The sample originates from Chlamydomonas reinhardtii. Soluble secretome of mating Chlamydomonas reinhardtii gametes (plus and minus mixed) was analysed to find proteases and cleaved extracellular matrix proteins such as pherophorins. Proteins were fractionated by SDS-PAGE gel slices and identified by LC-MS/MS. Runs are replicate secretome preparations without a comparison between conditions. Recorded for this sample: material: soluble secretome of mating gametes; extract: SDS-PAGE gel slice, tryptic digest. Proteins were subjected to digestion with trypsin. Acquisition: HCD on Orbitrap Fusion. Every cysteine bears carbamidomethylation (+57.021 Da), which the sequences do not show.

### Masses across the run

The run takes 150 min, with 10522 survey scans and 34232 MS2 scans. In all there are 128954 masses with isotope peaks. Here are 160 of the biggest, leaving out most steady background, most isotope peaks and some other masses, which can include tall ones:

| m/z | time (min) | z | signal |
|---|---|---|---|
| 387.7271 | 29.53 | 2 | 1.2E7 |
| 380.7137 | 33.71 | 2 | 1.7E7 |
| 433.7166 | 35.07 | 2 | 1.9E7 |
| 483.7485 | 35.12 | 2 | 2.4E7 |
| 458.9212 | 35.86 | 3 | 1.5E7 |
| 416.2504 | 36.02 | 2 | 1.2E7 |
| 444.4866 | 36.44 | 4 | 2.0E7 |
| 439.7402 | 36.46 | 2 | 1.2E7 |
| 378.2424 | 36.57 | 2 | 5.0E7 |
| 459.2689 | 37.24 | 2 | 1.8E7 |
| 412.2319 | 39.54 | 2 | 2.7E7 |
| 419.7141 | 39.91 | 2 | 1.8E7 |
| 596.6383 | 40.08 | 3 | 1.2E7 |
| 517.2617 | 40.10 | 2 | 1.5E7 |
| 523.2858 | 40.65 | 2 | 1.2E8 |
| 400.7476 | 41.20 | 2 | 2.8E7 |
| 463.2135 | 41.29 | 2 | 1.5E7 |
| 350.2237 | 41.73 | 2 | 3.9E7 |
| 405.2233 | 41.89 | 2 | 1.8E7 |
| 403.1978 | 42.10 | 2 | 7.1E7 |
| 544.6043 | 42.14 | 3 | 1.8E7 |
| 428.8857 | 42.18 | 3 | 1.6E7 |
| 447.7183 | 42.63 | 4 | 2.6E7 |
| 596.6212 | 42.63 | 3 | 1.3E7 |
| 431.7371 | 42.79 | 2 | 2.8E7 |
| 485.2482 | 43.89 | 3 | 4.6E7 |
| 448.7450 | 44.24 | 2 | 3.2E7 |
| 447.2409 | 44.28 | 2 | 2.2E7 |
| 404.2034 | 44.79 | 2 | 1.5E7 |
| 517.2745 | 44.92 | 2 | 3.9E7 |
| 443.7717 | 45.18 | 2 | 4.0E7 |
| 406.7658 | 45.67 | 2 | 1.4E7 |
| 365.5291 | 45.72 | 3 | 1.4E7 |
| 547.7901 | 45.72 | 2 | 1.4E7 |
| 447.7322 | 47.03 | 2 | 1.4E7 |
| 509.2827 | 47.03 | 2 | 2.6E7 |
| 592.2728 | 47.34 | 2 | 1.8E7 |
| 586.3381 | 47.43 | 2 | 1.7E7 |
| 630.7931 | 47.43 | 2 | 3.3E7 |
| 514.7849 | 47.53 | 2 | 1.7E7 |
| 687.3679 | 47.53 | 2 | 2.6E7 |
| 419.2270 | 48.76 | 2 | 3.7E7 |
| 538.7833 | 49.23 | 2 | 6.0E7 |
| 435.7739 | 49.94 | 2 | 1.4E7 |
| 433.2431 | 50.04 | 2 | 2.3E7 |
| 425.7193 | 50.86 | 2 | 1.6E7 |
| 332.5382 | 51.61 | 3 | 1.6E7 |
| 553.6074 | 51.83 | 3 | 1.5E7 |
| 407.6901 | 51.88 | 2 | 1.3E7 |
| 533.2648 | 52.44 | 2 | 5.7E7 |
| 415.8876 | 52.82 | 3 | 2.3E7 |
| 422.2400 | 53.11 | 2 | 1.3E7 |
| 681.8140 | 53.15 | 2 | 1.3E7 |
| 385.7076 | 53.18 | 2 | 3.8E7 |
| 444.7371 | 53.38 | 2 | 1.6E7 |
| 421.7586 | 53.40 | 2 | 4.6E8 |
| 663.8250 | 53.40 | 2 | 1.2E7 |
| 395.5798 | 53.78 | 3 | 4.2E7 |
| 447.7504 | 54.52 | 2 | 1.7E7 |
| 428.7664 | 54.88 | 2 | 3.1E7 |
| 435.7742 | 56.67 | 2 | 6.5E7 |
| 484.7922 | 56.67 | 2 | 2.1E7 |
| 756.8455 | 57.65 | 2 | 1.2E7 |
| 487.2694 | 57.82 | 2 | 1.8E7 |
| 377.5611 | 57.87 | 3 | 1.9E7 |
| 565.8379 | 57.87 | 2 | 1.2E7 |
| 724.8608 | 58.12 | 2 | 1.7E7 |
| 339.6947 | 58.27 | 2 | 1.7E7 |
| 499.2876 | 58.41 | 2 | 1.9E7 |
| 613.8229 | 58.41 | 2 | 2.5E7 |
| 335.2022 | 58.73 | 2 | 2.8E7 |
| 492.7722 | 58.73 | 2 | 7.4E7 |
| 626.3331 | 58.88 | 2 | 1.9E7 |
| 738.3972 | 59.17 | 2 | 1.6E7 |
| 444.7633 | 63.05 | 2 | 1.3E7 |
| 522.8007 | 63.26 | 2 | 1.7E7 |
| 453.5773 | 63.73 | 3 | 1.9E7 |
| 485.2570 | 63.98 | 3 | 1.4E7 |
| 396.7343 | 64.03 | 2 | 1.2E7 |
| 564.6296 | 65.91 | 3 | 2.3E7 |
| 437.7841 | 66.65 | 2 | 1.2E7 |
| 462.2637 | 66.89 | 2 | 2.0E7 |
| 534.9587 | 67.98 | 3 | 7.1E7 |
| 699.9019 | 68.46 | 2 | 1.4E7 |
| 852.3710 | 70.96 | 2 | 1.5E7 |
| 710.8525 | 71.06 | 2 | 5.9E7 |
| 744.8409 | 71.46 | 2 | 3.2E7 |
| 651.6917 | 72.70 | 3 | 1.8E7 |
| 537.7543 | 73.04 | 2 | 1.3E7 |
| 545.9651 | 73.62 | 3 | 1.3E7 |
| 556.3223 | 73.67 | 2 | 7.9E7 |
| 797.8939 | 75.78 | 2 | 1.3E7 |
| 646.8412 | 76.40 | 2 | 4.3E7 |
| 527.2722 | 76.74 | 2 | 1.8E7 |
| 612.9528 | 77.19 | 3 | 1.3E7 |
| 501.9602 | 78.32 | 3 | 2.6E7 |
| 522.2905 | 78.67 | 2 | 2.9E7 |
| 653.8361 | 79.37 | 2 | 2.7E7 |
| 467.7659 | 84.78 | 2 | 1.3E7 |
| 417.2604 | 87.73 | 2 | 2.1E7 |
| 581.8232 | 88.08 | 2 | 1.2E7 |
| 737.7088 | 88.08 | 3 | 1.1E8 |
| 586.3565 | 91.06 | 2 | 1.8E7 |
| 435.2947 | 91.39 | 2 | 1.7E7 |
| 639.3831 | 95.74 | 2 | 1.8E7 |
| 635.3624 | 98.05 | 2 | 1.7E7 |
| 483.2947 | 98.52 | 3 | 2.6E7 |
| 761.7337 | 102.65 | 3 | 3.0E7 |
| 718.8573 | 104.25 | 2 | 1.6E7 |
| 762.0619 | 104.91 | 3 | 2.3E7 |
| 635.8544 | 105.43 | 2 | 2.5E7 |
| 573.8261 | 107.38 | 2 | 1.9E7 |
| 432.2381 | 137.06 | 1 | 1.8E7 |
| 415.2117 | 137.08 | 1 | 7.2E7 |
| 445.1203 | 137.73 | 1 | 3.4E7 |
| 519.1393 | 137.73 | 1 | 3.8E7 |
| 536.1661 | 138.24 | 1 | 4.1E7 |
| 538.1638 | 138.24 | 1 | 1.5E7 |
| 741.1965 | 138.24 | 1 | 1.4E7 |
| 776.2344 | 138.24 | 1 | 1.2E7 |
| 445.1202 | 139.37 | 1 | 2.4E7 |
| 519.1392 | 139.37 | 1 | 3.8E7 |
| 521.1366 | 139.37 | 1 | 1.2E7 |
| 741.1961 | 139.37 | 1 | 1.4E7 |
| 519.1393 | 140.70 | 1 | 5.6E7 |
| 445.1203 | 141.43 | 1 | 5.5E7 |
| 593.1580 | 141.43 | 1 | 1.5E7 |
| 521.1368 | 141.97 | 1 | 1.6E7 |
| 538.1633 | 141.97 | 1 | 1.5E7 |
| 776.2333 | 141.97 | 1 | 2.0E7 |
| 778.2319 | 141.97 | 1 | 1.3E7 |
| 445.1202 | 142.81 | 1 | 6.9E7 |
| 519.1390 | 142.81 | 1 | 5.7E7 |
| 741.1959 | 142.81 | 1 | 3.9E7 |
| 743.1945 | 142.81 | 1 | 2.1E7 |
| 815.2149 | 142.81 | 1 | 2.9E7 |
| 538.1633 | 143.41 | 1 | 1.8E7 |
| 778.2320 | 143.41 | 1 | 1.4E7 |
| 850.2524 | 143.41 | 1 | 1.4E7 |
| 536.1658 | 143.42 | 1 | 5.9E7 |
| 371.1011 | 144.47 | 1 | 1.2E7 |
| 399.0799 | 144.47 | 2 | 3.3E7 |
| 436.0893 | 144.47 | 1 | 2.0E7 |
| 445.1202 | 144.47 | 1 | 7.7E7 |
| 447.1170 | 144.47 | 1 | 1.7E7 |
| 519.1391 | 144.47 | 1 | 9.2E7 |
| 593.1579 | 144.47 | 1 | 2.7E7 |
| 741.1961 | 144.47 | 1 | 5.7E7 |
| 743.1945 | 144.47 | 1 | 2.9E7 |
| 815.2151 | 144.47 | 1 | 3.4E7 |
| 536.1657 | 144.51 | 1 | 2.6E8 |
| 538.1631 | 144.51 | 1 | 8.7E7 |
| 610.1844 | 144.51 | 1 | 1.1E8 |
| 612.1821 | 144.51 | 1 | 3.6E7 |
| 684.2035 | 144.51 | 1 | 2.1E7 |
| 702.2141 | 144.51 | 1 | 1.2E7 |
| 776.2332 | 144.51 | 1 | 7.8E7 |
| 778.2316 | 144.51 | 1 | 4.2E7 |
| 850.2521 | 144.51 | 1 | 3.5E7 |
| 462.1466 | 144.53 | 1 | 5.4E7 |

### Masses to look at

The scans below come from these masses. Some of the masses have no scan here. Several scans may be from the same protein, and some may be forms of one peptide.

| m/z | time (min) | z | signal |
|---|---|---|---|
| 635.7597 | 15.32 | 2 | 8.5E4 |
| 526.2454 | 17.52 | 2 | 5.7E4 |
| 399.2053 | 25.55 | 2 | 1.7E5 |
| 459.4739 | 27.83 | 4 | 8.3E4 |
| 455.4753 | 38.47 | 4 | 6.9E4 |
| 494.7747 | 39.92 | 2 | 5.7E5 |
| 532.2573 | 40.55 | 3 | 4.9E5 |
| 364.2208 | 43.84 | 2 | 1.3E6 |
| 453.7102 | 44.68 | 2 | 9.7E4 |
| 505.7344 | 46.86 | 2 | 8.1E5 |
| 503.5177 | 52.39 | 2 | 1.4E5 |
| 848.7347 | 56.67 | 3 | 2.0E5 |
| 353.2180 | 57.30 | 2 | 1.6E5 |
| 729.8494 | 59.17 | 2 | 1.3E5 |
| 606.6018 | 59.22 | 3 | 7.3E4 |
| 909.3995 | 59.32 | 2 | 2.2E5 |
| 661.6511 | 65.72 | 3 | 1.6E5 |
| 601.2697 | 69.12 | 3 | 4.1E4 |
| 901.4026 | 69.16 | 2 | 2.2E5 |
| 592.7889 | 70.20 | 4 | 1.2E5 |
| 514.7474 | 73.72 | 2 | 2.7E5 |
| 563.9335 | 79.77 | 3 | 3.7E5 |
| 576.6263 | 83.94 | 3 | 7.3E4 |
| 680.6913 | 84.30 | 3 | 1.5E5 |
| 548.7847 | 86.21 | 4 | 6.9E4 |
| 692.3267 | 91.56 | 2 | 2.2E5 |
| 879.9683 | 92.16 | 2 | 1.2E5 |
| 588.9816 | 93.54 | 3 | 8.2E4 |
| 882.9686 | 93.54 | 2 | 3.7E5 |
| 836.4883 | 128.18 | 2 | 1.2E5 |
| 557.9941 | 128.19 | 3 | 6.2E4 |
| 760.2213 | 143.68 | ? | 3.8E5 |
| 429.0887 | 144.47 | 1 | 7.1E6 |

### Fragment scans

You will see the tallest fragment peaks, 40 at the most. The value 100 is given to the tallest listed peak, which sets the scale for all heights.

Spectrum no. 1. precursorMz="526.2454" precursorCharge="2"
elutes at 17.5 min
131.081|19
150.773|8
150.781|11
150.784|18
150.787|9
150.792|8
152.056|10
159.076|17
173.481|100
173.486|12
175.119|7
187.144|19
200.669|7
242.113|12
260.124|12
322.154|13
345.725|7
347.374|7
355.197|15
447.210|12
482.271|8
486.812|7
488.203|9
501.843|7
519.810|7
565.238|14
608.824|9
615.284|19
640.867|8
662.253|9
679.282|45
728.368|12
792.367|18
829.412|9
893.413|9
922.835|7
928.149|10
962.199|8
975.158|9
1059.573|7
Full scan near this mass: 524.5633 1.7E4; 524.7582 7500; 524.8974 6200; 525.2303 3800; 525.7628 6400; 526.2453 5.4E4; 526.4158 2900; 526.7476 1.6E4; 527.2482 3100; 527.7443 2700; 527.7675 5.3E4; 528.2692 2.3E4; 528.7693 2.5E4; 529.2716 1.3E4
Interpreted peaks: 175.119: y(1), 322.154: y(2), 565.238: y(4), 679.282: y(5), 792.367: y(6), 893.413: y(7), 447.210: y(7)^2, 159.076: b(2), 260.124: b(3), 615.284: y(5)-64, 662.253: y(5)-17, 728.368: y(6)-64, 829.412: y(7)-64, 242.113: b(3)-18, 355.197: b(4)-18, 131.081: a(2)
Best candidate: SATLNQDM(ox)R, near certain
Protein: RNA helicase (CHLRE_17g719000v5, A8JIJ1)

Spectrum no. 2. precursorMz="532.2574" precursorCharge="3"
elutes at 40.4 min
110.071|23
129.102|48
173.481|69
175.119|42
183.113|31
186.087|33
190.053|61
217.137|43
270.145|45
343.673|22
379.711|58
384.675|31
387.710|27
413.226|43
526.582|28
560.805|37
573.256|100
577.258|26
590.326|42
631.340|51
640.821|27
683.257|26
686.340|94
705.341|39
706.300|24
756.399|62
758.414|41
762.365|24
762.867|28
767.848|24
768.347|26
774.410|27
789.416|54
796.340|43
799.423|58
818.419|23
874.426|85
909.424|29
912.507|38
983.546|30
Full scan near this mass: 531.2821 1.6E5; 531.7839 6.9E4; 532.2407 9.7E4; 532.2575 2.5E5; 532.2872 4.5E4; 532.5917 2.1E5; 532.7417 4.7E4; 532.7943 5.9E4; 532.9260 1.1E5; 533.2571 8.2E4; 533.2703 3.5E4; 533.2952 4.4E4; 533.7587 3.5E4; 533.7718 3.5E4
Interpreted peaks: 175.119: y(1), 413.226: y(3), 573.256: y(4), 686.340: y(5), 343.673: y(5)^2, 799.423: y(6), 912.507: y(7), 983.546: y(8), 560.805: y(9)^2, 640.821: y(10)^2, 705.341: y(11)^2, 762.365: y(12)^2, 186.087: b(2), 683.257: b(6), 796.340: b(7), 909.424: b(8), 768.347: a(7), 526.582: p-17^3, 110.071: H immonium, 762.867: y(12)^2 13C
Best candidate: ANECHAIILCHTR, near certain
Protein: RNA helicase (CHLRE_17g719000v5, A8JIJ1)

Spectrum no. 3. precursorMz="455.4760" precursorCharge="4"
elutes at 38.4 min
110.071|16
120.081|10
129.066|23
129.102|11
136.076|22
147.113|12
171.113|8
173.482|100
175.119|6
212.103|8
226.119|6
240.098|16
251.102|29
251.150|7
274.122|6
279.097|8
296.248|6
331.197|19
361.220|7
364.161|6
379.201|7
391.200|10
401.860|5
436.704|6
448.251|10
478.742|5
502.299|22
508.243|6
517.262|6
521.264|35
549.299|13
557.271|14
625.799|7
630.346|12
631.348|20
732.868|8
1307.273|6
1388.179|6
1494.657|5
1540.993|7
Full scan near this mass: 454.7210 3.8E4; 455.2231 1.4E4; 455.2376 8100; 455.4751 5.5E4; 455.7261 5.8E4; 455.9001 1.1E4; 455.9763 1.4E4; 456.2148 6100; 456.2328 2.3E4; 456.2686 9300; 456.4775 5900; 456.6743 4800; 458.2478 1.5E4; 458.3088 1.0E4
Interpreted peaks: 147.113: y(1), 379.201: y(3), 508.243: y(4), 557.271: y(10)^2, 625.799: y(11)^2, 732.868: y(13)^2, 521.264: y(14)^3, 391.200: y(14)^4, 129.102: y(1)-18, 240.098: b(2)-18, 110.071: H immonium
Best candidate: EQPTLHPQHGSVEMTK, very likely
Protein: Uncharacterized protein (CHLRE_02g086600v5, A8I8N5)

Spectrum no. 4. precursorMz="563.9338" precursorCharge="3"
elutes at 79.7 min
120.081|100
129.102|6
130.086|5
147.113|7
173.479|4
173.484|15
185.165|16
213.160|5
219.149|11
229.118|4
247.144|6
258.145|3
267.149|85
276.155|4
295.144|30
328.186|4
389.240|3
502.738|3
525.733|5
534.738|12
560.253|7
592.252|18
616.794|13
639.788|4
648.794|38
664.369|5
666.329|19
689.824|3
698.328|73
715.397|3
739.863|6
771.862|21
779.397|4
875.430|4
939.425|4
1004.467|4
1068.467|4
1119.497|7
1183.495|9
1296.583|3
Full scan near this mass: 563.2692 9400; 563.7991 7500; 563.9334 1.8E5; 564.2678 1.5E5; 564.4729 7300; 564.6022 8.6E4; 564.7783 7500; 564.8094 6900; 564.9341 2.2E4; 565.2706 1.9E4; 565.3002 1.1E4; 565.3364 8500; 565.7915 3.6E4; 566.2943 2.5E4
Interpreted peaks: 147.113: y(1), 276.155: y(2), 389.240: y(3), 664.369: y(5), 779.397: y(6), 939.425: y(7), 1068.467: y(8), 534.738: y(8)^2, 1183.495: y(9), 592.252: y(9)^2, 1296.583: y(10), 648.794: y(10)^2, 698.328: y(11)^2, 771.862: y(12)^2, 295.144: b(2), 129.102: y(1)-18, 130.086: y(1)-17, 258.145: y(2)-18, 715.397: y(6)-64, 875.430: y(7)-64, 1004.467: y(8)-64, 502.738: y(8)-64^2, 525.733: y(8)-18^2, 1119.497: y(9)-64, 560.253: y(9)-64^2, 616.794: y(10)-64^2, 639.788: y(10)-18^2, 666.329: y(11)-64^2, 739.863: y(12)-64^2, 267.149: a(2), 185.165: internal VL-28, 213.160: internal VL, 219.149: internal FV-28, 229.118: internal LD, 247.144: internal FV, 328.186: internal VLD, 120.081: F immonium
Best candidate: FFVLDECDKM(ox)LEK, near certain
Protein: RNA helicase (CHLRE_17g719000v5, A8JIJ1)

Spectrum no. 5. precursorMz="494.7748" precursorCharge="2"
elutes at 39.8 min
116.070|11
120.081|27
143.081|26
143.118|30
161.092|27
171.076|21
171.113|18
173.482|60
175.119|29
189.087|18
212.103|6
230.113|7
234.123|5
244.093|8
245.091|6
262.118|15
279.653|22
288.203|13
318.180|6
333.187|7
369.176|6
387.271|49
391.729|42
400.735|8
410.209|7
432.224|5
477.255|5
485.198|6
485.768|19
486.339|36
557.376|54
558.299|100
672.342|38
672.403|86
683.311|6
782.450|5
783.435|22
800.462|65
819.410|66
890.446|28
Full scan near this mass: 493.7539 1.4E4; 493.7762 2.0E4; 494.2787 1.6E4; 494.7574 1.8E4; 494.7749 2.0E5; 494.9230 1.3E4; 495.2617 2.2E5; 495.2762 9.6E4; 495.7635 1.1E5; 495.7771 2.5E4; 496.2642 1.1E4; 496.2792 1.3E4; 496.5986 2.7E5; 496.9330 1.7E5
Interpreted peaks: 175.119: y(1), 288.203: y(2), 387.271: y(3), 486.339: y(4), 557.376: y(5), 672.403: y(6), 800.462: y(7), 400.735: y(7)^2, 189.087: b(2), 782.450: y(7)-18, 783.435: y(7)-17, 391.729: y(7)-18^2, 171.076: b(2)-18, 485.198: b(5)-18, 161.092: a(2), 485.768: p-18^2, 143.118: internal AV-28, 171.113: internal AV, 212.103: internal TQ-18, 230.113: internal TQ, 244.093: internal QD
Best candidate: STQDAVVIR, near certain
Protein: Uncharacterized protein (CHLRE_02g086600v5, A8I8N5)

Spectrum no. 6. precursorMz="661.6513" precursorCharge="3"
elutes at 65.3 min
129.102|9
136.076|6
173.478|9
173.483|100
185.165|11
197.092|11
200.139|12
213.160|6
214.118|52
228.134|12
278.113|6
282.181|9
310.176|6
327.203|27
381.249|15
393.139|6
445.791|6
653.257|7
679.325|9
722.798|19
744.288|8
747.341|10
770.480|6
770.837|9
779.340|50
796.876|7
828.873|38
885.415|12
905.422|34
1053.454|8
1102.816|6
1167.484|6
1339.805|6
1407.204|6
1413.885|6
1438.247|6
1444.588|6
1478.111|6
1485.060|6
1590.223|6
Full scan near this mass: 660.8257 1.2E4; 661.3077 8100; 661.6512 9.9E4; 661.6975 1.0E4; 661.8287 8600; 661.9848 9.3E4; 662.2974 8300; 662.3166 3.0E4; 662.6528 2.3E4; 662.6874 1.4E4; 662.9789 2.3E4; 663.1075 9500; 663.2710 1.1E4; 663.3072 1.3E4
Interpreted peaks: 679.325: y(6), 905.422: y(8), 1167.484: y(10), 1444.588: y(12), 722.798: y(12)^2, 779.340: y(13)^2, 828.873: y(14)^2, 885.415: y(15)^2, 214.118: b(2), 327.203: b(3), 129.102: y(1)-18, 747.341: y(13)-64^2, 796.876: y(14)-64^2, 197.092: b(2)-17, 310.176: b(3)-17, 185.165: internal IV-28, 200.139: internal NI-28, 213.160: internal IV, 228.134: internal NI, 278.113: internal NY, 393.139: internal NYD, 136.076: Y immonium
Best candidate: VNIVINYDM(ox)PESDDKSK, very likely
Protein: RNA helicase (CHLRE_17g719000v5, A8JIJ1)

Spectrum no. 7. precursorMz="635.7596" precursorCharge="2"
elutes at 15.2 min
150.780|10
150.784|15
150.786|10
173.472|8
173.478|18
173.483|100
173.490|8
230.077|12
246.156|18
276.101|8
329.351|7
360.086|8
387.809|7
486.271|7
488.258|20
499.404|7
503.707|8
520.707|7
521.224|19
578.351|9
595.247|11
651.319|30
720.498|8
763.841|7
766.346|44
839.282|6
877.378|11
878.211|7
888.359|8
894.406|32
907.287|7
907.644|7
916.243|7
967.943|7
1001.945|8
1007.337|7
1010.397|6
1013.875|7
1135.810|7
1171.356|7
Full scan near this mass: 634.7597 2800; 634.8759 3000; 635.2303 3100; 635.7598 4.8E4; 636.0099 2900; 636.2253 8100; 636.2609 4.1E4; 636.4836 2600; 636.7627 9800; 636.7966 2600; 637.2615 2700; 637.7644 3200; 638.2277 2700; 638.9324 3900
Interpreted peaks: 246.156: y(2), 488.258: y(4), 651.319: y(5), 766.346: y(6), 894.406: y(7), 521.224: y(8)^2, 230.077: b(2), 877.378: y(7)-17, 360.086: b(3)-17
Best candidate: DNM(ox)QDYNQAR, near certain
Protein: protein disulfide-isomerase (CHLRE_01g033550v5, A8HQT1)

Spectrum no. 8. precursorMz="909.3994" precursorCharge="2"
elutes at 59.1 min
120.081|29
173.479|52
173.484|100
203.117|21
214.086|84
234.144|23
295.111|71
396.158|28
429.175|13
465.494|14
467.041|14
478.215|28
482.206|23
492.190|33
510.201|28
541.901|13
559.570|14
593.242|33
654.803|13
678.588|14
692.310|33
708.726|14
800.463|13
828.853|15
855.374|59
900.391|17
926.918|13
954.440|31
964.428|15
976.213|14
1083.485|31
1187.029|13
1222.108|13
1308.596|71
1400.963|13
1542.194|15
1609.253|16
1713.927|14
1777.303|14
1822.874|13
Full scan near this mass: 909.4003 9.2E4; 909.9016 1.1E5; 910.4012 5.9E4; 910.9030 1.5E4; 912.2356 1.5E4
Interpreted peaks: 234.144: y(2), 478.215: y(4), 593.242: y(5), 692.310: y(6), 855.374: y(7), 954.440: y(8), 1083.485: y(9), 1308.596: y(11), 654.803: y(11)^2, 295.111: b(2), 396.158: b(3), 510.201: b(4), 492.190: b(4)-18, 482.206: a(4), 900.391: p-18^2, 120.081: F immonium
Best candidate: FM(ox)TNPQEVYVDDESK, near certain
Protein: RNA helicase (CHLRE_17g719000v5, A8JIJ1)

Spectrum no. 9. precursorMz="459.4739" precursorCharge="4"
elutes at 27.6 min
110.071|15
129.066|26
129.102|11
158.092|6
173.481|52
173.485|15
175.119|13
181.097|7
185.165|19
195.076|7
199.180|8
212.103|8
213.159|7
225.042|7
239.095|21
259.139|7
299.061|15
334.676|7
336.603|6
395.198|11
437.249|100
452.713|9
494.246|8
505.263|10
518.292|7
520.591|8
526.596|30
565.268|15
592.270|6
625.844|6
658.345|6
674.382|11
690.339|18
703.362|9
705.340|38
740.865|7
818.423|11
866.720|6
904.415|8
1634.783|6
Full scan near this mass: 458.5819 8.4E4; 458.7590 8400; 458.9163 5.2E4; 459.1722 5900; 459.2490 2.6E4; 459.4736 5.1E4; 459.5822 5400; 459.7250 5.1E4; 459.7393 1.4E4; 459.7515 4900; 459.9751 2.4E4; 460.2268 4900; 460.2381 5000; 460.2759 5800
Relative to scan 3, the neutral mass is about 15.99 Da heavier. Moved by the same mass, divided by the ion's charge: scan 3's y(3) to 395.198, y(10)^2 to 565.268, y(13)^2 to 740.865, y(14)^3 to 526.596.
Interpreted peaks: 395.198: y(3), 904.415: y(8), 452.713: y(8)^2, 565.268: y(10)^2, 690.339: y(12)^2, 740.865: y(13)^2, 494.246: y(13)^3, 526.596: y(14)^3, 129.102: y(1)-18, 703.362: y(7)-64, 658.345: y(12)-64^2, 110.071: H immonium
Best candidate: EQPTLHPQHGSVEM(ox)TK, very likely
Protein: Uncharacterized protein (CHLRE_02g086600v5, A8I8N5)

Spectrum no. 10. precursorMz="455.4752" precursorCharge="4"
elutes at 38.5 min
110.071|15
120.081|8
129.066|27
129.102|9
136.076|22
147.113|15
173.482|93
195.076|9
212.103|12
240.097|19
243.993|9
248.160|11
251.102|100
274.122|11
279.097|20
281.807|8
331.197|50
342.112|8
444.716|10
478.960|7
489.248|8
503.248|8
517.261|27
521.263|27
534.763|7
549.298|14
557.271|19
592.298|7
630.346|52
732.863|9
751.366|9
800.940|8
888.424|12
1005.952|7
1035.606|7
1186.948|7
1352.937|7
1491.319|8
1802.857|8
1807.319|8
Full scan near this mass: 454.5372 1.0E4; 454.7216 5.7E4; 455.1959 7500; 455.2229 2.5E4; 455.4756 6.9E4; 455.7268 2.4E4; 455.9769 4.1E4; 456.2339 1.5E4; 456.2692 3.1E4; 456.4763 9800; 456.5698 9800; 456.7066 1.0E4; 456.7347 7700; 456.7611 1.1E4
The same precursor as scan 3 and at about the same time. Shared peaks include that scan's y(1), y(10)^2, y(13)^2 and y(14)^3.
Interpreted peaks: 147.113: y(1), 248.160: y(2), 751.366: y(7), 888.424: y(8), 444.716: y(8)^2, 557.271: y(10)^2, 732.863: y(13)^2, 521.263: y(14)^3, 534.763: b(9)^2, 129.102: y(1)-18, 240.097: b(2)-18, 110.071: H immonium
Best candidate: EQPTLHPQHGSVEMTK, very likely
Protein: Uncharacterized protein (CHLRE_02g086600v5, A8I8N5)

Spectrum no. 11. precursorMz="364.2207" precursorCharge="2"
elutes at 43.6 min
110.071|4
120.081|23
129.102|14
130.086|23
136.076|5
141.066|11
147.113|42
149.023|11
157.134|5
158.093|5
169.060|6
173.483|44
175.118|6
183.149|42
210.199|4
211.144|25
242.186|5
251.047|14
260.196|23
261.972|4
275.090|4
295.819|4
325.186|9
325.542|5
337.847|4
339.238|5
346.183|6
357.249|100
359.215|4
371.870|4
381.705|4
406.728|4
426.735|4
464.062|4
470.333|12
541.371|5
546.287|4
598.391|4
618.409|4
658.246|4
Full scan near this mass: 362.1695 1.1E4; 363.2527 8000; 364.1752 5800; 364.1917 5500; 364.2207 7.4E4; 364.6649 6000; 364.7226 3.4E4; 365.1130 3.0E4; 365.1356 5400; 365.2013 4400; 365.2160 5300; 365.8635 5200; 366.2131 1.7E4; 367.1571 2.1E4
Interpreted peaks: 147.113: y(1), 260.196: y(2), 357.249: y(3), 470.333: y(4), 541.371: y(5), 598.391: y(6), 129.102: y(1)-18, 130.086: y(1)-17, 242.186: y(2)-18, 339.238: y(3)-18, 169.060: b(2)-18, 183.149: internal LP-28, 211.144: internal LP
Best candidate: EGALPLK, near certain
Protein: RNA helicase (CHLRE_17g719000v5, A8JIJ1)

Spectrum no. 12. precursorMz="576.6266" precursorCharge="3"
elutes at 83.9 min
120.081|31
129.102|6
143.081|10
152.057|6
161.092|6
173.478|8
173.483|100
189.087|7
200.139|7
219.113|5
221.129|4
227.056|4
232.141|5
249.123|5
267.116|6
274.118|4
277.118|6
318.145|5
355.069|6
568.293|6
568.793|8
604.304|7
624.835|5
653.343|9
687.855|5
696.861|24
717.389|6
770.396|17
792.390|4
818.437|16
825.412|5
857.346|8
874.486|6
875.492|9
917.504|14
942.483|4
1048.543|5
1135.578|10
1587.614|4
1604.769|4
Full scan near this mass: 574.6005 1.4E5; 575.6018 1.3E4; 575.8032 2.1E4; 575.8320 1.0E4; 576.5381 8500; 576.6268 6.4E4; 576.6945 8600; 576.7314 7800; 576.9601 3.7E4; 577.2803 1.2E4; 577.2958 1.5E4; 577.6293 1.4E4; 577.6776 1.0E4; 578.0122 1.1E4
Interpreted peaks: 232.141: y(2), 604.304: y(5), 717.389: y(6), 818.437: y(7), 917.504: y(8), 1048.543: y(9), 1135.578: y(10), 568.293: y(10)^2, 624.835: y(11)^2, 653.343: y(12)^2, 696.861: y(13)^2, 770.396: y(14)^2, 189.087: b(2), 687.855: y(13)-18^2, 318.145: b(3)-18, 161.092: a(2), 221.129: internal TF-28, 249.123: internal TF, 120.081: F immonium, 568.793: y(10)^2 13C
Best candidate: STFSGISMVTLDKEGR, near certain
Protein: Uncharacterized protein (CHLRE_02g086600v5, A8I8N5)

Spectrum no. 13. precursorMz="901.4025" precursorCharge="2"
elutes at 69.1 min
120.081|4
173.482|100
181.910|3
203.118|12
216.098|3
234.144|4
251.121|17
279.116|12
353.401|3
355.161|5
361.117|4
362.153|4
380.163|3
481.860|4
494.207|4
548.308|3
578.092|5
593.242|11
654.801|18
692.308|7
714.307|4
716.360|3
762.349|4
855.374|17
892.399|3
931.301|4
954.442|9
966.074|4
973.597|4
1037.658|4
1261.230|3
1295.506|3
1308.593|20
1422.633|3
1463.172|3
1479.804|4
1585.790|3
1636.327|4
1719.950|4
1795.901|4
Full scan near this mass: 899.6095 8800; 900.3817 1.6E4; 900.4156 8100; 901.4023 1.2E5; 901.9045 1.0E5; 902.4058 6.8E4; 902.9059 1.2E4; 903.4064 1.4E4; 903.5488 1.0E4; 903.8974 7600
Against scan 8, the neutral mass is about 15.99 Da lighter. Recurring here: that scan's y(2), y(5), y(6), y(7), y(8), y(11) and y(11)^2. Shifted by that mass: that scan's b(2) to 279.116, b(3) to 380.163, b(4) to 494.207.
Interpreted peaks: 234.144: y(2), 593.242: y(5), 692.308: y(6), 855.374: y(7), 954.442: y(8), 1308.593: y(11), 654.801: y(11)^2, 1422.633: y(12), 762.349: y(13)^2, 279.116: b(2), 380.163: b(3), 494.207: b(4), 362.153: b(3)-18, 251.121: a(2), 892.399: p-18^2, 216.098: internal TN, 355.161: internal PQE, 716.360: internal PQEVYV, 120.081: F immonium
Best candidate: FMTNPQEVYVDDESK, near certain
Protein: RNA helicase (CHLRE_17g719000v5, A8JIJ1)

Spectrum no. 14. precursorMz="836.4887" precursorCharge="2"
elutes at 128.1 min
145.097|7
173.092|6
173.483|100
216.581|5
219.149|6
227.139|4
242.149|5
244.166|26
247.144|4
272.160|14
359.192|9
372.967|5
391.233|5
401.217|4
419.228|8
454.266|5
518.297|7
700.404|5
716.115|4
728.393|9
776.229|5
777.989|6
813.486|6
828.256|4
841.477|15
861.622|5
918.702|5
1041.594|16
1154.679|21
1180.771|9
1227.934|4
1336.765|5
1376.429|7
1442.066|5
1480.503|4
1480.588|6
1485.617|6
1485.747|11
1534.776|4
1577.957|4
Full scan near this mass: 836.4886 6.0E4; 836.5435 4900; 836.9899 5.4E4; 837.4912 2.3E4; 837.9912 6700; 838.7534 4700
Interpreted peaks: 244.166: y(2), 359.192: y(3), 728.393: y(6), 841.477: y(7), 1041.594: y(9), 1154.679: y(10), 173.092: b(2), 272.160: b(3), 419.228: b(4), 518.297: b(5), 227.139: y(2)-17, 454.266: y(4)-18, 401.217: b(4)-18, 700.404: b(7)-18, 813.486: b(8)-18, 145.097: a(2), 391.233: a(4), 219.149: internal VF-28, 242.149: internal LQ, 247.144: internal VF
Best candidate: TAVFVLSILQQLDPK, near certain
Protein: RNA helicase (CHLRE_17g719000v5, A8JIJ1)

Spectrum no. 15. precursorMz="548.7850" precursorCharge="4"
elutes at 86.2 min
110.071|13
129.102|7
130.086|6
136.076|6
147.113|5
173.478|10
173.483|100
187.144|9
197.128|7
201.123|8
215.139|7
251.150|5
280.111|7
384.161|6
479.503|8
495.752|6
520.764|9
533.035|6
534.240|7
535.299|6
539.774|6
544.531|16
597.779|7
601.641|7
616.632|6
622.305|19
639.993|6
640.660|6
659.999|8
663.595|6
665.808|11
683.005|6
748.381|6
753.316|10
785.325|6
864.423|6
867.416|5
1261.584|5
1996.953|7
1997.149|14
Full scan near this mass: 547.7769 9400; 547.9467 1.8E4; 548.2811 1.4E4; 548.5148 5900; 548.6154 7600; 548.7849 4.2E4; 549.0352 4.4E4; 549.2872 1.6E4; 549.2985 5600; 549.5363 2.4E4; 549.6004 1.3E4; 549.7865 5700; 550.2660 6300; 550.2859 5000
Interpreted peaks: 147.113: y(1), 534.240: y(4), 665.808: y(10)^2, 864.423: y(14)^2, 622.305: y(15)^3, 659.999: y(16)^3, 215.139: b(2), 129.102: y(1)-18, 130.086: y(1)-17, 867.416: y(7)-64, 197.128: b(2)-18, 187.144: a(2), 544.531: p-17^4, 110.071: H immonium, 136.076: Y immonium
Best candidate: LTLHGLVQHYVM(ox)LHEEEK, very likely
Protein: RNA helicase (CHLRE_17g719000v5, A8JIJ1)

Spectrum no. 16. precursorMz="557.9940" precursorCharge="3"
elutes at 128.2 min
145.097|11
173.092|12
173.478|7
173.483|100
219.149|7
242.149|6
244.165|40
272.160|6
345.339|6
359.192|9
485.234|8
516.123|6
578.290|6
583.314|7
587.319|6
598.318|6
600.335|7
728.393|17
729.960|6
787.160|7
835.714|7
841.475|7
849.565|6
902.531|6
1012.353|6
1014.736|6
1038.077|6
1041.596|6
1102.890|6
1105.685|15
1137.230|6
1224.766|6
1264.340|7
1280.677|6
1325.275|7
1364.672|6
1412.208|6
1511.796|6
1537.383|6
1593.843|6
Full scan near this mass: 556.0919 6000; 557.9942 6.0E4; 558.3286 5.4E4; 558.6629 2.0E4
Same neutral mass as scan 14, in a different charge state and at about the same time. The peaks in common include scan 14's b(2), b(3), y(2), y(3), y(6), y(7) and y(9).
Interpreted peaks: 244.165: y(2), 359.192: y(3), 600.335: y(5), 728.393: y(6), 841.475: y(7), 1041.596: y(9), 173.092: b(2), 272.160: b(3), 583.314: y(5)-17, 145.097: a(2), 485.234: internal QQLD
Best candidate: TAVFVLSILQQLDPK, near certain
Protein: RNA helicase (CHLRE_17g719000v5, A8JIJ1)

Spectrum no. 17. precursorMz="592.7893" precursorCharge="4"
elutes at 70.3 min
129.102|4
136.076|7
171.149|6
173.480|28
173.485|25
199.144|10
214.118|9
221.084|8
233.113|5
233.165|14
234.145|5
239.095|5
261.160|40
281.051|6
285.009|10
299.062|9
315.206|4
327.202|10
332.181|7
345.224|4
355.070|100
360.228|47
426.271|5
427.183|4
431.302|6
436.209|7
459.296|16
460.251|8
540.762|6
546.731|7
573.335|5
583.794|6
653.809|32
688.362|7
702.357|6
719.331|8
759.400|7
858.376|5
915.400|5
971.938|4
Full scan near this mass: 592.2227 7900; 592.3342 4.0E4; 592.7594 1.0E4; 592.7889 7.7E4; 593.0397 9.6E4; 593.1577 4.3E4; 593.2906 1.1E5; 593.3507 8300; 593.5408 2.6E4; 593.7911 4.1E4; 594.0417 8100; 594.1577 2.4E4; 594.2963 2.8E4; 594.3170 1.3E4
Against scan 6, the neutral mass is about 385.20 Da heavier. Recurring here: scan 6's b(2) and b(3). Moved by the same mass, divided by the ion's charge: that scan's y(12)^2 to 915.400 (y(16)^2 here), y(13)^2 to 971.938 (y(17)^2 here).
Interpreted peaks: 234.145: y(2), 540.762: y(10)^2, 653.809: y(12)^2, 436.209: y(12)^3, 719.331: y(13)^2, 858.376: y(15)^2, 915.400: y(16)^2, 971.938: y(17)^2, 214.118: b(2), 327.202: b(3), 426.271: b(4), 129.102: y(1)-18, 136.076: Y immonium
Best candidate: VNIVINYDMPESDDKSKGESK, very likely
Protein: RNA helicase (CHLRE_17g719000v5, A8JIJ1)

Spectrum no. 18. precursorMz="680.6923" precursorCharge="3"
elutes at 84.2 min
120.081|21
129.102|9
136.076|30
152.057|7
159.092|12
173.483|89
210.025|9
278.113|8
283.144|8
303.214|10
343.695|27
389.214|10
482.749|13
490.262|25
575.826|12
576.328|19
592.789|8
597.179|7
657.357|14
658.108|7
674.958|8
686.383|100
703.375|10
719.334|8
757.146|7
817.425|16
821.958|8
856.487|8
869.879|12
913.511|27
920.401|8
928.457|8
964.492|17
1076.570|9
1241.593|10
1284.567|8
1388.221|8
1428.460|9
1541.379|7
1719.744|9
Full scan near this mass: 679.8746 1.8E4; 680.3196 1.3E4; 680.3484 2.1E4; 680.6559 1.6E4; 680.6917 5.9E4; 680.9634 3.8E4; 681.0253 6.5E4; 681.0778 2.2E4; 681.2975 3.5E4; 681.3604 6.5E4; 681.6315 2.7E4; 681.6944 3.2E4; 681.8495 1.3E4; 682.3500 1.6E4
Interpreted peaks: 389.214: y(3), 490.262: y(4), 686.383: y(6), 343.695: y(6)^2, 856.487: y(8), 913.511: y(9), 1076.570: y(10), 703.375: b(7), 817.425: b(8), 964.492: b(9), 482.749: b(9)^2, 592.789: b(11)^2, 1241.593: b(12), 129.102: y(1)-18, 278.113: internal YGG, 120.081: F immonium, 136.076: Y immonium
Best candidate: M(ox)KGVTIGNFYGGIPVTQNK, near certain
Protein: RNA helicase (CHLRE_17g719000v5, A8JIJ1)

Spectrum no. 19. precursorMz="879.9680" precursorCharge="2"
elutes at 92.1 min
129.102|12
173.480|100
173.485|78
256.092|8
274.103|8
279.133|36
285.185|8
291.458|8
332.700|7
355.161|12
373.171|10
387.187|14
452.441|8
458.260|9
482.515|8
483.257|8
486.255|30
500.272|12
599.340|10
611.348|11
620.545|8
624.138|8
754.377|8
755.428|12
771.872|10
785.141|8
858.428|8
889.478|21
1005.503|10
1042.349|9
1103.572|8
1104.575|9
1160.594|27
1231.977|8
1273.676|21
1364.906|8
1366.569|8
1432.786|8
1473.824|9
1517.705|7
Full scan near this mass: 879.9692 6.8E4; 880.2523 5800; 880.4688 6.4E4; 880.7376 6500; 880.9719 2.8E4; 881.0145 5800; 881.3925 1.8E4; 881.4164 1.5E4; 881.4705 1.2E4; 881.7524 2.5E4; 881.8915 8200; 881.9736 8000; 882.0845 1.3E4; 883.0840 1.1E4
Interpreted peaks: no assignments
Best candidate: not identified

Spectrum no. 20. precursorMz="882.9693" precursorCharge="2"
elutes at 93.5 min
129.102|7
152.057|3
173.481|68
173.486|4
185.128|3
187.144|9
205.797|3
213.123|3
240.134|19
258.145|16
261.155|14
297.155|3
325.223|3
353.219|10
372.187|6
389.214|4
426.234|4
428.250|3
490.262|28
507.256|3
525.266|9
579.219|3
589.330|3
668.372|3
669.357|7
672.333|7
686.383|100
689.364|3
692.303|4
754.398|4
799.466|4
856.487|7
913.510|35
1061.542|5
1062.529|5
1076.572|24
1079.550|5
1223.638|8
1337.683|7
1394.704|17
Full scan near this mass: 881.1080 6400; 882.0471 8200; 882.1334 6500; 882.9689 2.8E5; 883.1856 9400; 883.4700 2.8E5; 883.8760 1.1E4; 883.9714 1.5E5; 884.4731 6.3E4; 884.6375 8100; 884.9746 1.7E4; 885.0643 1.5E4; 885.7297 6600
Compared with scan 18, this peptide measures about 275.13 Da lighter. Shared peaks include that scan's y(3), y(4), y(6), y(8), y(9) and y(10). Moved by the same mass: that scan's b(7) to 428.250 (b(5) here), b(9) to 689.364 (b(7) here).
Interpreted peaks: 261.155: y(2), 389.214: y(3), 490.262: y(4), 589.330: y(5), 686.383: y(6), 799.466: y(7), 856.487: y(8), 913.510: y(9), 1076.572: y(10), 1223.638: y(11), 1337.683: y(12), 1394.704: y(13), 754.398: y(14)^2, 258.145: b(3), 428.250: b(5), 689.364: b(7), 1079.550: b(11), 372.187: y(3)-17, 668.372: y(6)-18, 240.134: b(3)-18, 353.219: b(4)-18, 525.266: b(6)-17, 672.333: b(7)-17, 1061.542: b(11)-18, 1062.529: b(11)-17, 129.102: a(2), 426.234: internal PVTQ
Best candidate: GVTIGNFYGGIPVTQNK, near certain
Protein: RNA helicase (CHLRE_17g719000v5, A8JIJ1)

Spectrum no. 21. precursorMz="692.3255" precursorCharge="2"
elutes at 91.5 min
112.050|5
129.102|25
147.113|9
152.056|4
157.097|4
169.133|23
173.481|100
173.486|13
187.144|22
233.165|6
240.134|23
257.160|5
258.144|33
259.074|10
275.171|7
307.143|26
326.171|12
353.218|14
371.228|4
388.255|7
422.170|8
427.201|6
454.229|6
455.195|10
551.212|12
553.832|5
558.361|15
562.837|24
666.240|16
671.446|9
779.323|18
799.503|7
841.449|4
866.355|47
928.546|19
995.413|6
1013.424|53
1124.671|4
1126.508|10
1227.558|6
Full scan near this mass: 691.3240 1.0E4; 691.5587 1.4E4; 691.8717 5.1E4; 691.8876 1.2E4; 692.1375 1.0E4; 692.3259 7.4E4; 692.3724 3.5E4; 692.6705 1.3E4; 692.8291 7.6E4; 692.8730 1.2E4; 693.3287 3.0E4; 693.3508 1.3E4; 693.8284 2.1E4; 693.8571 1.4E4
Interpreted peaks: 147.113: y(1), 307.143: y(2), 422.170: y(3), 551.212: y(4), 666.240: y(5), 779.323: y(6), 866.355: y(7), 1013.424: y(8), 1126.508: y(9), 1227.558: y(10), 157.097: b(2), 258.144: b(3), 371.228: b(4), 995.413: y(8)-18, 240.134: b(3)-18, 353.218: b(4)-18, 129.102: a(2)
Best candidate: GVTLFSLDEDCK, near certain
Protein: Uncharacterized protein (CHLRE_02g086600v5, A8I8N5)

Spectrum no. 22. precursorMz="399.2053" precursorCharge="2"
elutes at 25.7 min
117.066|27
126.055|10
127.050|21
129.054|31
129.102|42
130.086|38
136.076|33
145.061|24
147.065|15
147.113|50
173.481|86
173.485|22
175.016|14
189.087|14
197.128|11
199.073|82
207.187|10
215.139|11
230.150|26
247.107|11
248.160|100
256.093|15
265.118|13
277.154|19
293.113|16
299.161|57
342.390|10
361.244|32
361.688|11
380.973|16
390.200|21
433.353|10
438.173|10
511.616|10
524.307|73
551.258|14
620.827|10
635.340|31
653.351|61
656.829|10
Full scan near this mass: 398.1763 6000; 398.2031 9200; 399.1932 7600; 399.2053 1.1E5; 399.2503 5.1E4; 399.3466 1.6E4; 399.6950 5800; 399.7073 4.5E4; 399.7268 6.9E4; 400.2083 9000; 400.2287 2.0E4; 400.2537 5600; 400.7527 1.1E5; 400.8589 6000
Interpreted peaks: 147.113: y(1), 248.160: y(2), 361.244: y(3), 524.307: y(4), 653.351: y(5), 145.061: b(2), 129.102: y(1)-18, 130.086: y(1)-17, 230.150: y(2)-18, 635.340: y(5)-18, 361.688: y(6)-18^2, 127.050: b(2)-18, 256.093: b(3)-18, 117.066: a(2), 390.200: p-18^2, 197.128: internal LT-18, 215.139: internal LT, 265.118: internal EY-28, 277.154: internal YL, 293.113: internal EY, 136.076: Y immonium
Best candidate: GSEYLTK, near certain
Protein: protein disulfide-isomerase (CHLRE_01g033550v5, A8HQT1)

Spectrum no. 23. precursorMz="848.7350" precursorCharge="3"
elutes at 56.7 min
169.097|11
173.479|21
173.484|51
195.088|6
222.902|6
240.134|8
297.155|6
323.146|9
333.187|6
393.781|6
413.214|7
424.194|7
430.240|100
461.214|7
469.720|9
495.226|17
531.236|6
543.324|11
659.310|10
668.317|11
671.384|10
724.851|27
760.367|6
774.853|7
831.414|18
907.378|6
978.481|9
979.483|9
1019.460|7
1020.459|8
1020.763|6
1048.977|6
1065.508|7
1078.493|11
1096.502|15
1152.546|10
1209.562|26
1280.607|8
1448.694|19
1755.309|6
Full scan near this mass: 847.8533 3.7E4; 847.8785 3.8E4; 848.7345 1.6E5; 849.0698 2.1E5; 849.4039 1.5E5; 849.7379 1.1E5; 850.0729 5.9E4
Interpreted peaks: 333.187: y(3), 430.240: y(4), 543.324: y(5), 671.384: y(6), 831.414: y(7), 978.481: y(8), 1065.508: y(9), 1152.546: y(10), 1209.562: y(11), 1280.607: y(12), 1448.694: y(14), 724.851: y(14)^2, 760.367: y(15)^2, 195.088: b(2), 323.146: b(3), 424.194: b(4), 469.720: b(9)^2, 1096.502: b(11), 668.317: b(14)^2, 413.214: y(4)-17, 1078.493: b(11)-18, 659.310: b(14)-18^2, 774.853: b(17)-18^2, 1048.977: b(21)-18^2, 169.097: internal AP, 240.134: internal APA, 297.155: internal PAAG, 979.483: y(8) 13C
Best candidate: GHQTPTTNTSAPAAGSSFCQIPASR, near certain
Protein: Uncharacterized protein (CHLRE_02g086600v5, A8I8N5)

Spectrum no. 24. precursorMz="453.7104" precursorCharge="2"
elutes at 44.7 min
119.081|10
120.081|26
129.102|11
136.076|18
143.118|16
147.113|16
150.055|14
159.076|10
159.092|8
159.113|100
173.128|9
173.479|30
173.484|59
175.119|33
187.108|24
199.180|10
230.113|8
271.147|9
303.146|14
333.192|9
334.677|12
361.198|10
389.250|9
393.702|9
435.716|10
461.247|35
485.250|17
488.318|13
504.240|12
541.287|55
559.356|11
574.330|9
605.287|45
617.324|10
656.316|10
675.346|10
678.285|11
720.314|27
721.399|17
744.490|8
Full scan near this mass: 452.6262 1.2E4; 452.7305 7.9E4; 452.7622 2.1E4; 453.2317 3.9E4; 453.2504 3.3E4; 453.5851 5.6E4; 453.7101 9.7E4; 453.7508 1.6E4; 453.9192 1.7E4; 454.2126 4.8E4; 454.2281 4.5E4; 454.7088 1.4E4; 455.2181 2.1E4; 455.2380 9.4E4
Interpreted peaks: 175.119: y(1), 361.198: y(2), 605.287: y(4), 303.146: y(4)^2, 720.314: y(5), 187.108: b(2), 541.287: y(4)-64, 271.147: y(4)-64^2, 656.316: y(5)-64, 159.113: a(2), 159.092: W immonium
Best candidate: SVDPM(ox)WR, likely
Protein: Uncharacterized protein (CHLRE_02g086600v5, A8I8N5), if the peptide is right

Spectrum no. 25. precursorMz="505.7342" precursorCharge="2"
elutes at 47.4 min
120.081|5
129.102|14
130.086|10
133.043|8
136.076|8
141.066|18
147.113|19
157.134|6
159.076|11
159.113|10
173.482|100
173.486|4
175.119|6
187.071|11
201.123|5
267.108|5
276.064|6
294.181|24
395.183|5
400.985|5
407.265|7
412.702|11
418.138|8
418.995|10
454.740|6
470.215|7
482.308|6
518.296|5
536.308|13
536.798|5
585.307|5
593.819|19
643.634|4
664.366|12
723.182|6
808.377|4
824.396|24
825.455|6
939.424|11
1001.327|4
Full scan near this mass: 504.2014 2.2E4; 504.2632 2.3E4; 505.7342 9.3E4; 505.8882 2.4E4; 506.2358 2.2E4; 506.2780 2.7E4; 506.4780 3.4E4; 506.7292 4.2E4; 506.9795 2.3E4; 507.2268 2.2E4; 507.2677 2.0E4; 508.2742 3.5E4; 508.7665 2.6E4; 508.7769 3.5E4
Interpreted peaks: 147.113: y(1), 294.181: y(2), 407.265: y(3), 536.308: y(4), 664.366: y(5), 824.396: y(6), 412.702: y(6)^2, 939.424: y(7), 470.215: y(7)^2, 187.071: b(2), 129.102: y(1)-18, 130.086: y(1)-17, 518.296: y(4)-18, 159.076: a(2), 418.138: internal CQE, 120.081: F immonium, 133.043: C(cam) immonium
Best candidate: ADCQEIFK, near certain
Protein: RNA helicase (CHLRE_17g719000v5, A8JIJ1)

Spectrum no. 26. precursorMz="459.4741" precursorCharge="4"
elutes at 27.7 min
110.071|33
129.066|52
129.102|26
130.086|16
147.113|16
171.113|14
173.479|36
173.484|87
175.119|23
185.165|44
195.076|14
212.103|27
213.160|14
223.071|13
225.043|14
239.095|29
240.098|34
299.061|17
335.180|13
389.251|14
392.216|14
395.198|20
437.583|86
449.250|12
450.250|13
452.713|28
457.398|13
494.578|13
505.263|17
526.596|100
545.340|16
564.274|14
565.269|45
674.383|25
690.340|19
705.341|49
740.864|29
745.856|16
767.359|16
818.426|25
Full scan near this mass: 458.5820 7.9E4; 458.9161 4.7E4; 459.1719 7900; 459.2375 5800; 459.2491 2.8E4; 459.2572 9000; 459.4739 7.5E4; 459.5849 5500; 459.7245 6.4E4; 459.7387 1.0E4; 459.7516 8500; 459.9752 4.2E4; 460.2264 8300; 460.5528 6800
Same precursor as scan 9 and at about the same time. Shared peaks include that scan's y(3), y(8)^2, y(10)^2, y(12)^2, y(13)^2 and y(14)^3.
Interpreted peaks: 147.113: y(1), 395.198: y(3), 767.359: y(7), 452.713: y(8)^2, 565.269: y(10)^2, 690.340: y(12)^2, 740.864: y(13)^2, 526.596: y(14)^3, 129.102: y(1)-18, 130.086: y(1)-17, 240.098: b(2)-18, 449.250: internal PTLH, 110.071: H immonium
Best candidate: EQPTLHPQHGSVEM(ox)TK, near certain
Protein: Uncharacterized protein (CHLRE_02g086600v5, A8I8N5)

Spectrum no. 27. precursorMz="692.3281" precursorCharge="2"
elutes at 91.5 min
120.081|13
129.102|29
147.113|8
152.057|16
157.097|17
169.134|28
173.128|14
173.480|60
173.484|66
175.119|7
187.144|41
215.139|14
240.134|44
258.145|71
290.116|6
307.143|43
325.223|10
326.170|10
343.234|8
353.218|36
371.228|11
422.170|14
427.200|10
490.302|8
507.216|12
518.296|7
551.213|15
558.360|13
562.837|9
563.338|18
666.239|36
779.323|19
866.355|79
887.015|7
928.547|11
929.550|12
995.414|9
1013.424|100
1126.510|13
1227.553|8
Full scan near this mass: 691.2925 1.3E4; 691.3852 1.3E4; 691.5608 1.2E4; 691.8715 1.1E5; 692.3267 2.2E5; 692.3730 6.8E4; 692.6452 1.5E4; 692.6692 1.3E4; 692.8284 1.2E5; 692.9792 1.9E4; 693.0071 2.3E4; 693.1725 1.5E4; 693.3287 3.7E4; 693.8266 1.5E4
The same precursor as scan 21 and at about the same time. Recurring here: that scan's y(3), y(4), y(5), y(6), y(7), y(8), y(9) and y(10).
Interpreted peaks: 147.113: y(1), 307.143: y(2), 422.170: y(3), 551.213: y(4), 666.239: y(5), 779.323: y(6), 866.355: y(7), 1013.424: y(8), 507.216: y(8)^2, 1126.510: y(9), 1227.553: y(10), 157.097: b(2), 258.145: b(3), 371.228: b(4), 518.296: b(5), 290.116: y(2)-17, 995.414: y(8)-18, 240.134: b(3)-18, 353.218: b(4)-18, 129.102: a(2), 343.234: a(4), 490.302: a(5), 187.144: internal TL-28, 215.139: internal TL, 120.081: F immonium
Best candidate: GVTLFSLDEDCK, near certain
Protein: Uncharacterized protein (CHLRE_02g086600v5, A8I8N5)

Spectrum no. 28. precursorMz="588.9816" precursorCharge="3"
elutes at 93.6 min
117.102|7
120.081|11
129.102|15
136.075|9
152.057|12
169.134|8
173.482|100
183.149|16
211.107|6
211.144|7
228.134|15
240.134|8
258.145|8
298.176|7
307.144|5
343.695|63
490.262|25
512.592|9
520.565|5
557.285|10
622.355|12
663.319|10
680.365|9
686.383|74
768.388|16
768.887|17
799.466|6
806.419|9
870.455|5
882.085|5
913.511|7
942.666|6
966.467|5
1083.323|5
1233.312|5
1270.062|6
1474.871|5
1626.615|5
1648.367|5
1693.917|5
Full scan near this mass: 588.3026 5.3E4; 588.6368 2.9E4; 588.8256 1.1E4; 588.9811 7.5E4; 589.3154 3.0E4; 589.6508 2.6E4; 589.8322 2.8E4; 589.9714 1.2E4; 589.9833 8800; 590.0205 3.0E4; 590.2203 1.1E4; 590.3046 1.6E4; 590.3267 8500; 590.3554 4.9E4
Same neutral mass as scan 20, in a different charge state and at about the same time. The peaks in common include scan 20's b(3), y(4), y(6), y(7) and y(9).
Interpreted peaks: 490.262: y(4), 686.383: y(6), 343.695: y(6)^2, 799.466: y(7), 913.511: y(9), 258.145: b(3), 966.467: b(10), 240.134: b(3)-18, 129.102: a(2), 183.149: internal IP-28, 211.144: internal IP, 228.134: internal GGI, 298.176: internal PVT, 120.081: F immonium, 136.075: Y immonium
Best candidate: GVTIGNFYGGIPVTQNK, very likely
Protein: RNA helicase (CHLRE_17g719000v5, A8JIJ1)

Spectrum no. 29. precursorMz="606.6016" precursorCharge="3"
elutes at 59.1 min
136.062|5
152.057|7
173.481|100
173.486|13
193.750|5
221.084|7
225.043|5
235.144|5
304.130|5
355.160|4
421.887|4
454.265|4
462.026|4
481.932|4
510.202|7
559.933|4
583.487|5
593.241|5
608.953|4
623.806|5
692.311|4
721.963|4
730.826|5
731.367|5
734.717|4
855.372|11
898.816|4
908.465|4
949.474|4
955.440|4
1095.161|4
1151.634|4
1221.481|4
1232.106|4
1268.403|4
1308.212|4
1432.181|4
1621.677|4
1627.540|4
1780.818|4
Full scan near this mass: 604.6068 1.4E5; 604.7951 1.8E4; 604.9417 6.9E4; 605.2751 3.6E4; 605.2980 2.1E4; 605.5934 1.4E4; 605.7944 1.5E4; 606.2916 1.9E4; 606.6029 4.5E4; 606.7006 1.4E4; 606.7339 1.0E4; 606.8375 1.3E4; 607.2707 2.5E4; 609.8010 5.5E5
Same neutral mass as scan 8, at another charge and at about the same time. Recurring here: that scan's b(4), y(5), y(6) and y(7).
Interpreted peaks: 593.241: y(5), 692.311: y(6), 855.372: y(7), 510.202: b(4)
Best candidate: FM(ox)TNPQEVYVDDESK, very likely
Protein: RNA helicase (CHLRE_17g719000v5, A8JIJ1)

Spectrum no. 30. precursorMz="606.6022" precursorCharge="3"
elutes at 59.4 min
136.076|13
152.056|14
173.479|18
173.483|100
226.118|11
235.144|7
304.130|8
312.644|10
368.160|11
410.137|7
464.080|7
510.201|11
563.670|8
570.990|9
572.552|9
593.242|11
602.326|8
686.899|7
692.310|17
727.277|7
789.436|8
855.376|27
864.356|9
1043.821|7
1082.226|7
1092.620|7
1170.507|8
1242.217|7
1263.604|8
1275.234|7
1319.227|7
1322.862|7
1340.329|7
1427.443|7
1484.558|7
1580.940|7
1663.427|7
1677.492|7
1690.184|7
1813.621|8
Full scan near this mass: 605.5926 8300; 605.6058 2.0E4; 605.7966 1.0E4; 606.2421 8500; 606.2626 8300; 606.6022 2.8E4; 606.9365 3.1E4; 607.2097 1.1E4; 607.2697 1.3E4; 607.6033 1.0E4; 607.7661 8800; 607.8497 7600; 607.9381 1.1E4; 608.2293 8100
The same neutral mass as scan 8, at another charge and at about the same time. Recurring here: scan 8's b(4), y(5), y(6) and y(7).
Interpreted peaks: 593.242: y(5), 692.310: y(6), 855.376: y(7), 510.201: b(4), 864.356: b(7), 368.160: a(3), 136.076: Y immonium
Best candidate: FM(ox)TNPQEVYVDDESK, very likely
Protein: RNA helicase (CHLRE_17g719000v5, A8JIJ1)

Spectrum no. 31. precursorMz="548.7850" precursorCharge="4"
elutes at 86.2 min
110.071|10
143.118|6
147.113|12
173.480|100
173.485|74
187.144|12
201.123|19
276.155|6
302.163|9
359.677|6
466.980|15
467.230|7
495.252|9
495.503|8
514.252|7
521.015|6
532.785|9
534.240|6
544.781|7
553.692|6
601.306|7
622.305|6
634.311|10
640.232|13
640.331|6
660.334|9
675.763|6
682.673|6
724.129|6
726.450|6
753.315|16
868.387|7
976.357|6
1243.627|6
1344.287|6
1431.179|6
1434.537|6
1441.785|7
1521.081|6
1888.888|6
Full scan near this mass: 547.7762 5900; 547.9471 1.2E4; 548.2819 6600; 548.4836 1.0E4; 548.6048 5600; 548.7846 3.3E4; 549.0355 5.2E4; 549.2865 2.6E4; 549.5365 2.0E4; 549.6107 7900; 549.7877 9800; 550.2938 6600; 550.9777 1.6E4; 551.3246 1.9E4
The same precursor as scan 15 and at about the same time. The peaks in common include scan 15's y(1), y(4) and y(15)^3.
Interpreted peaks: 147.113: y(1), 276.155: y(2), 534.240: y(4), 622.305: y(15)^3, 466.980: y(15)^4, 495.252: y(16)^4, 682.673: b(17)^3, 187.144: a(2), 532.785: p-64^4, 110.071: H immonium, 467.230: y(15)^4 13C, 495.503: y(16)^4 13C
Best candidate: LTLHGLVQHYVM(ox)LHEEEK, toss-up
Protein: RNA helicase (CHLRE_17g719000v5, A8JIJ1), if the peptide is right

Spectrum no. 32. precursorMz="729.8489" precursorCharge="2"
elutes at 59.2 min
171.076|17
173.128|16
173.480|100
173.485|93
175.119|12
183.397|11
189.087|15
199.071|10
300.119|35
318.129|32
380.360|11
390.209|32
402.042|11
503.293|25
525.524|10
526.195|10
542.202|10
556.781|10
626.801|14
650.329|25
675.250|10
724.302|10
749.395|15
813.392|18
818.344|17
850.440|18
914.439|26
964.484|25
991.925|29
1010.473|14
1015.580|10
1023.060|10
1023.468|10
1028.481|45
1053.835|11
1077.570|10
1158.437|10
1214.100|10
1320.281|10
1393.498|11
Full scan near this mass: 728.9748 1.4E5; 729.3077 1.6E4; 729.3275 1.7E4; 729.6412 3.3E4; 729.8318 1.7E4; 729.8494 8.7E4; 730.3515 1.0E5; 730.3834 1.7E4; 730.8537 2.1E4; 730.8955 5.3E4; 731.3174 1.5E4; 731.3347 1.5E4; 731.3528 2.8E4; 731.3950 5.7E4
Interpreted peaks: 175.119: y(1), 390.209: y(4), 503.293: y(5), 650.329: y(6), 813.392: y(7), 914.439: y(8), 1028.481: y(9), 189.087: b(2), 318.129: b(3), 749.395: y(7)-64, 850.440: y(8)-64, 964.484: y(9)-64, 1010.473: y(9)-18, 1077.570: y(10)-64, 626.801: y(11)-18^2, 171.076: b(2)-18, 300.119: b(3)-18, 526.195: internal NTYM(ox)
Best candidate: TSELNTYM(ox)LGSAR, near certain
Protein: Uncharacterized protein (CHLRE_02g086600v5, A8I8N5)

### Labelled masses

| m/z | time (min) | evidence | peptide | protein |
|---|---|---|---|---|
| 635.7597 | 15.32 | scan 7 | DNM(ox)QDYNQAR | protein disulfide-isomerase (A8HQT1) |
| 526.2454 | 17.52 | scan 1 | SATLNQDM(ox)R | RNA helicase (A8JIJ1) |
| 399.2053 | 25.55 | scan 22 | GSEYLTK | protein disulfide-isomerase (A8HQT1) |
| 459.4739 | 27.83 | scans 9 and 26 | EQPTLHPQHGSVEM(ox)TK | Uncharacterized protein (A8I8N5) |
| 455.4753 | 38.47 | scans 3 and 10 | EQPTLHPQHGSVEMTK | Uncharacterized protein (A8I8N5) |
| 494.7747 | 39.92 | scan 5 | STQDAVVIR | Uncharacterized protein (A8I8N5) |
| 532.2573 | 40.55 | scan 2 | ANECHAIILCHTR | RNA helicase (A8JIJ1) |
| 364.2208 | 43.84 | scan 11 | EGALPLK | RNA helicase (A8JIJ1) |
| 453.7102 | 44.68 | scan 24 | SVDPM(ox)WR (uncertain) | Uncharacterized protein (A8I8N5), if the peptide is right |
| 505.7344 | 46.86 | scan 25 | ADCQEIFK | RNA helicase (A8JIJ1) |
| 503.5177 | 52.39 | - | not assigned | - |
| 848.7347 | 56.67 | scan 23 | GHQTPTTNTSAPAAGSSFCQIPASR | Uncharacterized protein (A8I8N5) |
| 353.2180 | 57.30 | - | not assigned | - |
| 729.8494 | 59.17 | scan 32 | TSELNTYM(ox)LGSAR | Uncharacterized protein (A8I8N5) |
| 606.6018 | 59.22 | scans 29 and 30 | FM(ox)TNPQEVYVDDESK | RNA helicase (A8JIJ1) |
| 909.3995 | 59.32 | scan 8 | FM(ox)TNPQEVYVDDESK | RNA helicase (A8JIJ1) |
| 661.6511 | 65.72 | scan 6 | VNIVINYDM(ox)PESDDKSK | RNA helicase (A8JIJ1) |
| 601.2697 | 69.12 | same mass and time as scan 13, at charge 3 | FMTNPQEVYVDDESK | RNA helicase (A8JIJ1) |
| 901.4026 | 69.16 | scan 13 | FMTNPQEVYVDDESK | RNA helicase (A8JIJ1) |
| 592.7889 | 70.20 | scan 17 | VNIVINYDMPESDDKSKGESK | RNA helicase (A8JIJ1) |
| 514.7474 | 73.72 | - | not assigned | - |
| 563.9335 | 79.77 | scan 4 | FFVLDECDKM(ox)LEK | RNA helicase (A8JIJ1) |
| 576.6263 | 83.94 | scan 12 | STFSGISMVTLDKEGR | Uncharacterized protein (A8I8N5) |
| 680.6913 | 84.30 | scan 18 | M(ox)KGVTIGNFYGGIPVTQNK | RNA helicase (A8JIJ1) |
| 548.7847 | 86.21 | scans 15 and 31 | LTLHGLVQHYVM(ox)LHEEEK | RNA helicase (A8JIJ1) |
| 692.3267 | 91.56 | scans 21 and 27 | GVTLFSLDEDCK | Uncharacterized protein (A8I8N5) |
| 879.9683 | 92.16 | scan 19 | not assigned | - |
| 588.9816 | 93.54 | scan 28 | GVTIGNFYGGIPVTQNK | RNA helicase (A8JIJ1) |
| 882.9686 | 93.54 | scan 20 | GVTIGNFYGGIPVTQNK | RNA helicase (A8JIJ1) |
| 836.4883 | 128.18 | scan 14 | TAVFVLSILQQLDPK | RNA helicase (A8JIJ1) |
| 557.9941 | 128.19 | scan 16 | TAVFVLSILQQLDPK | RNA helicase (A8JIJ1) |
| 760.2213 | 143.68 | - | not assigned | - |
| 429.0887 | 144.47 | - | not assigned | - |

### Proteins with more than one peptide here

- Scans 1, 2, 4, 6, 8, 11, 13, 14, 15, 16, 17, 18, 20, 25, 28, 29 and 30: 12 peptides of RNA helicase (CHLRE_17g719000v5, A8JIJ1). These scans cover residues 91-118, 135-153, 177-183, 187-199, 204-211, 223-231, 237-269 and 351-371 of its 435 residues. Scan 31 may belong here too.
- Scans 3, 5, 9, 10, 12, 21, 23, 26, 27 and 32: 6 peptides of Uncharacterized protein (CHLRE_02g086600v5, A8I8N5). These scans cover residues 182-197, 235-259, 322-330, 386-401, 443-454 and 466-478 of its 490 residues. Scan 24 may belong here too.
- Scans 7 and 22: 2 peptides of protein disulfide-isomerase (CHLRE_01g033550v5, A8HQT1). These scans cover residues 125-134 and 210-216 of its 254 residues.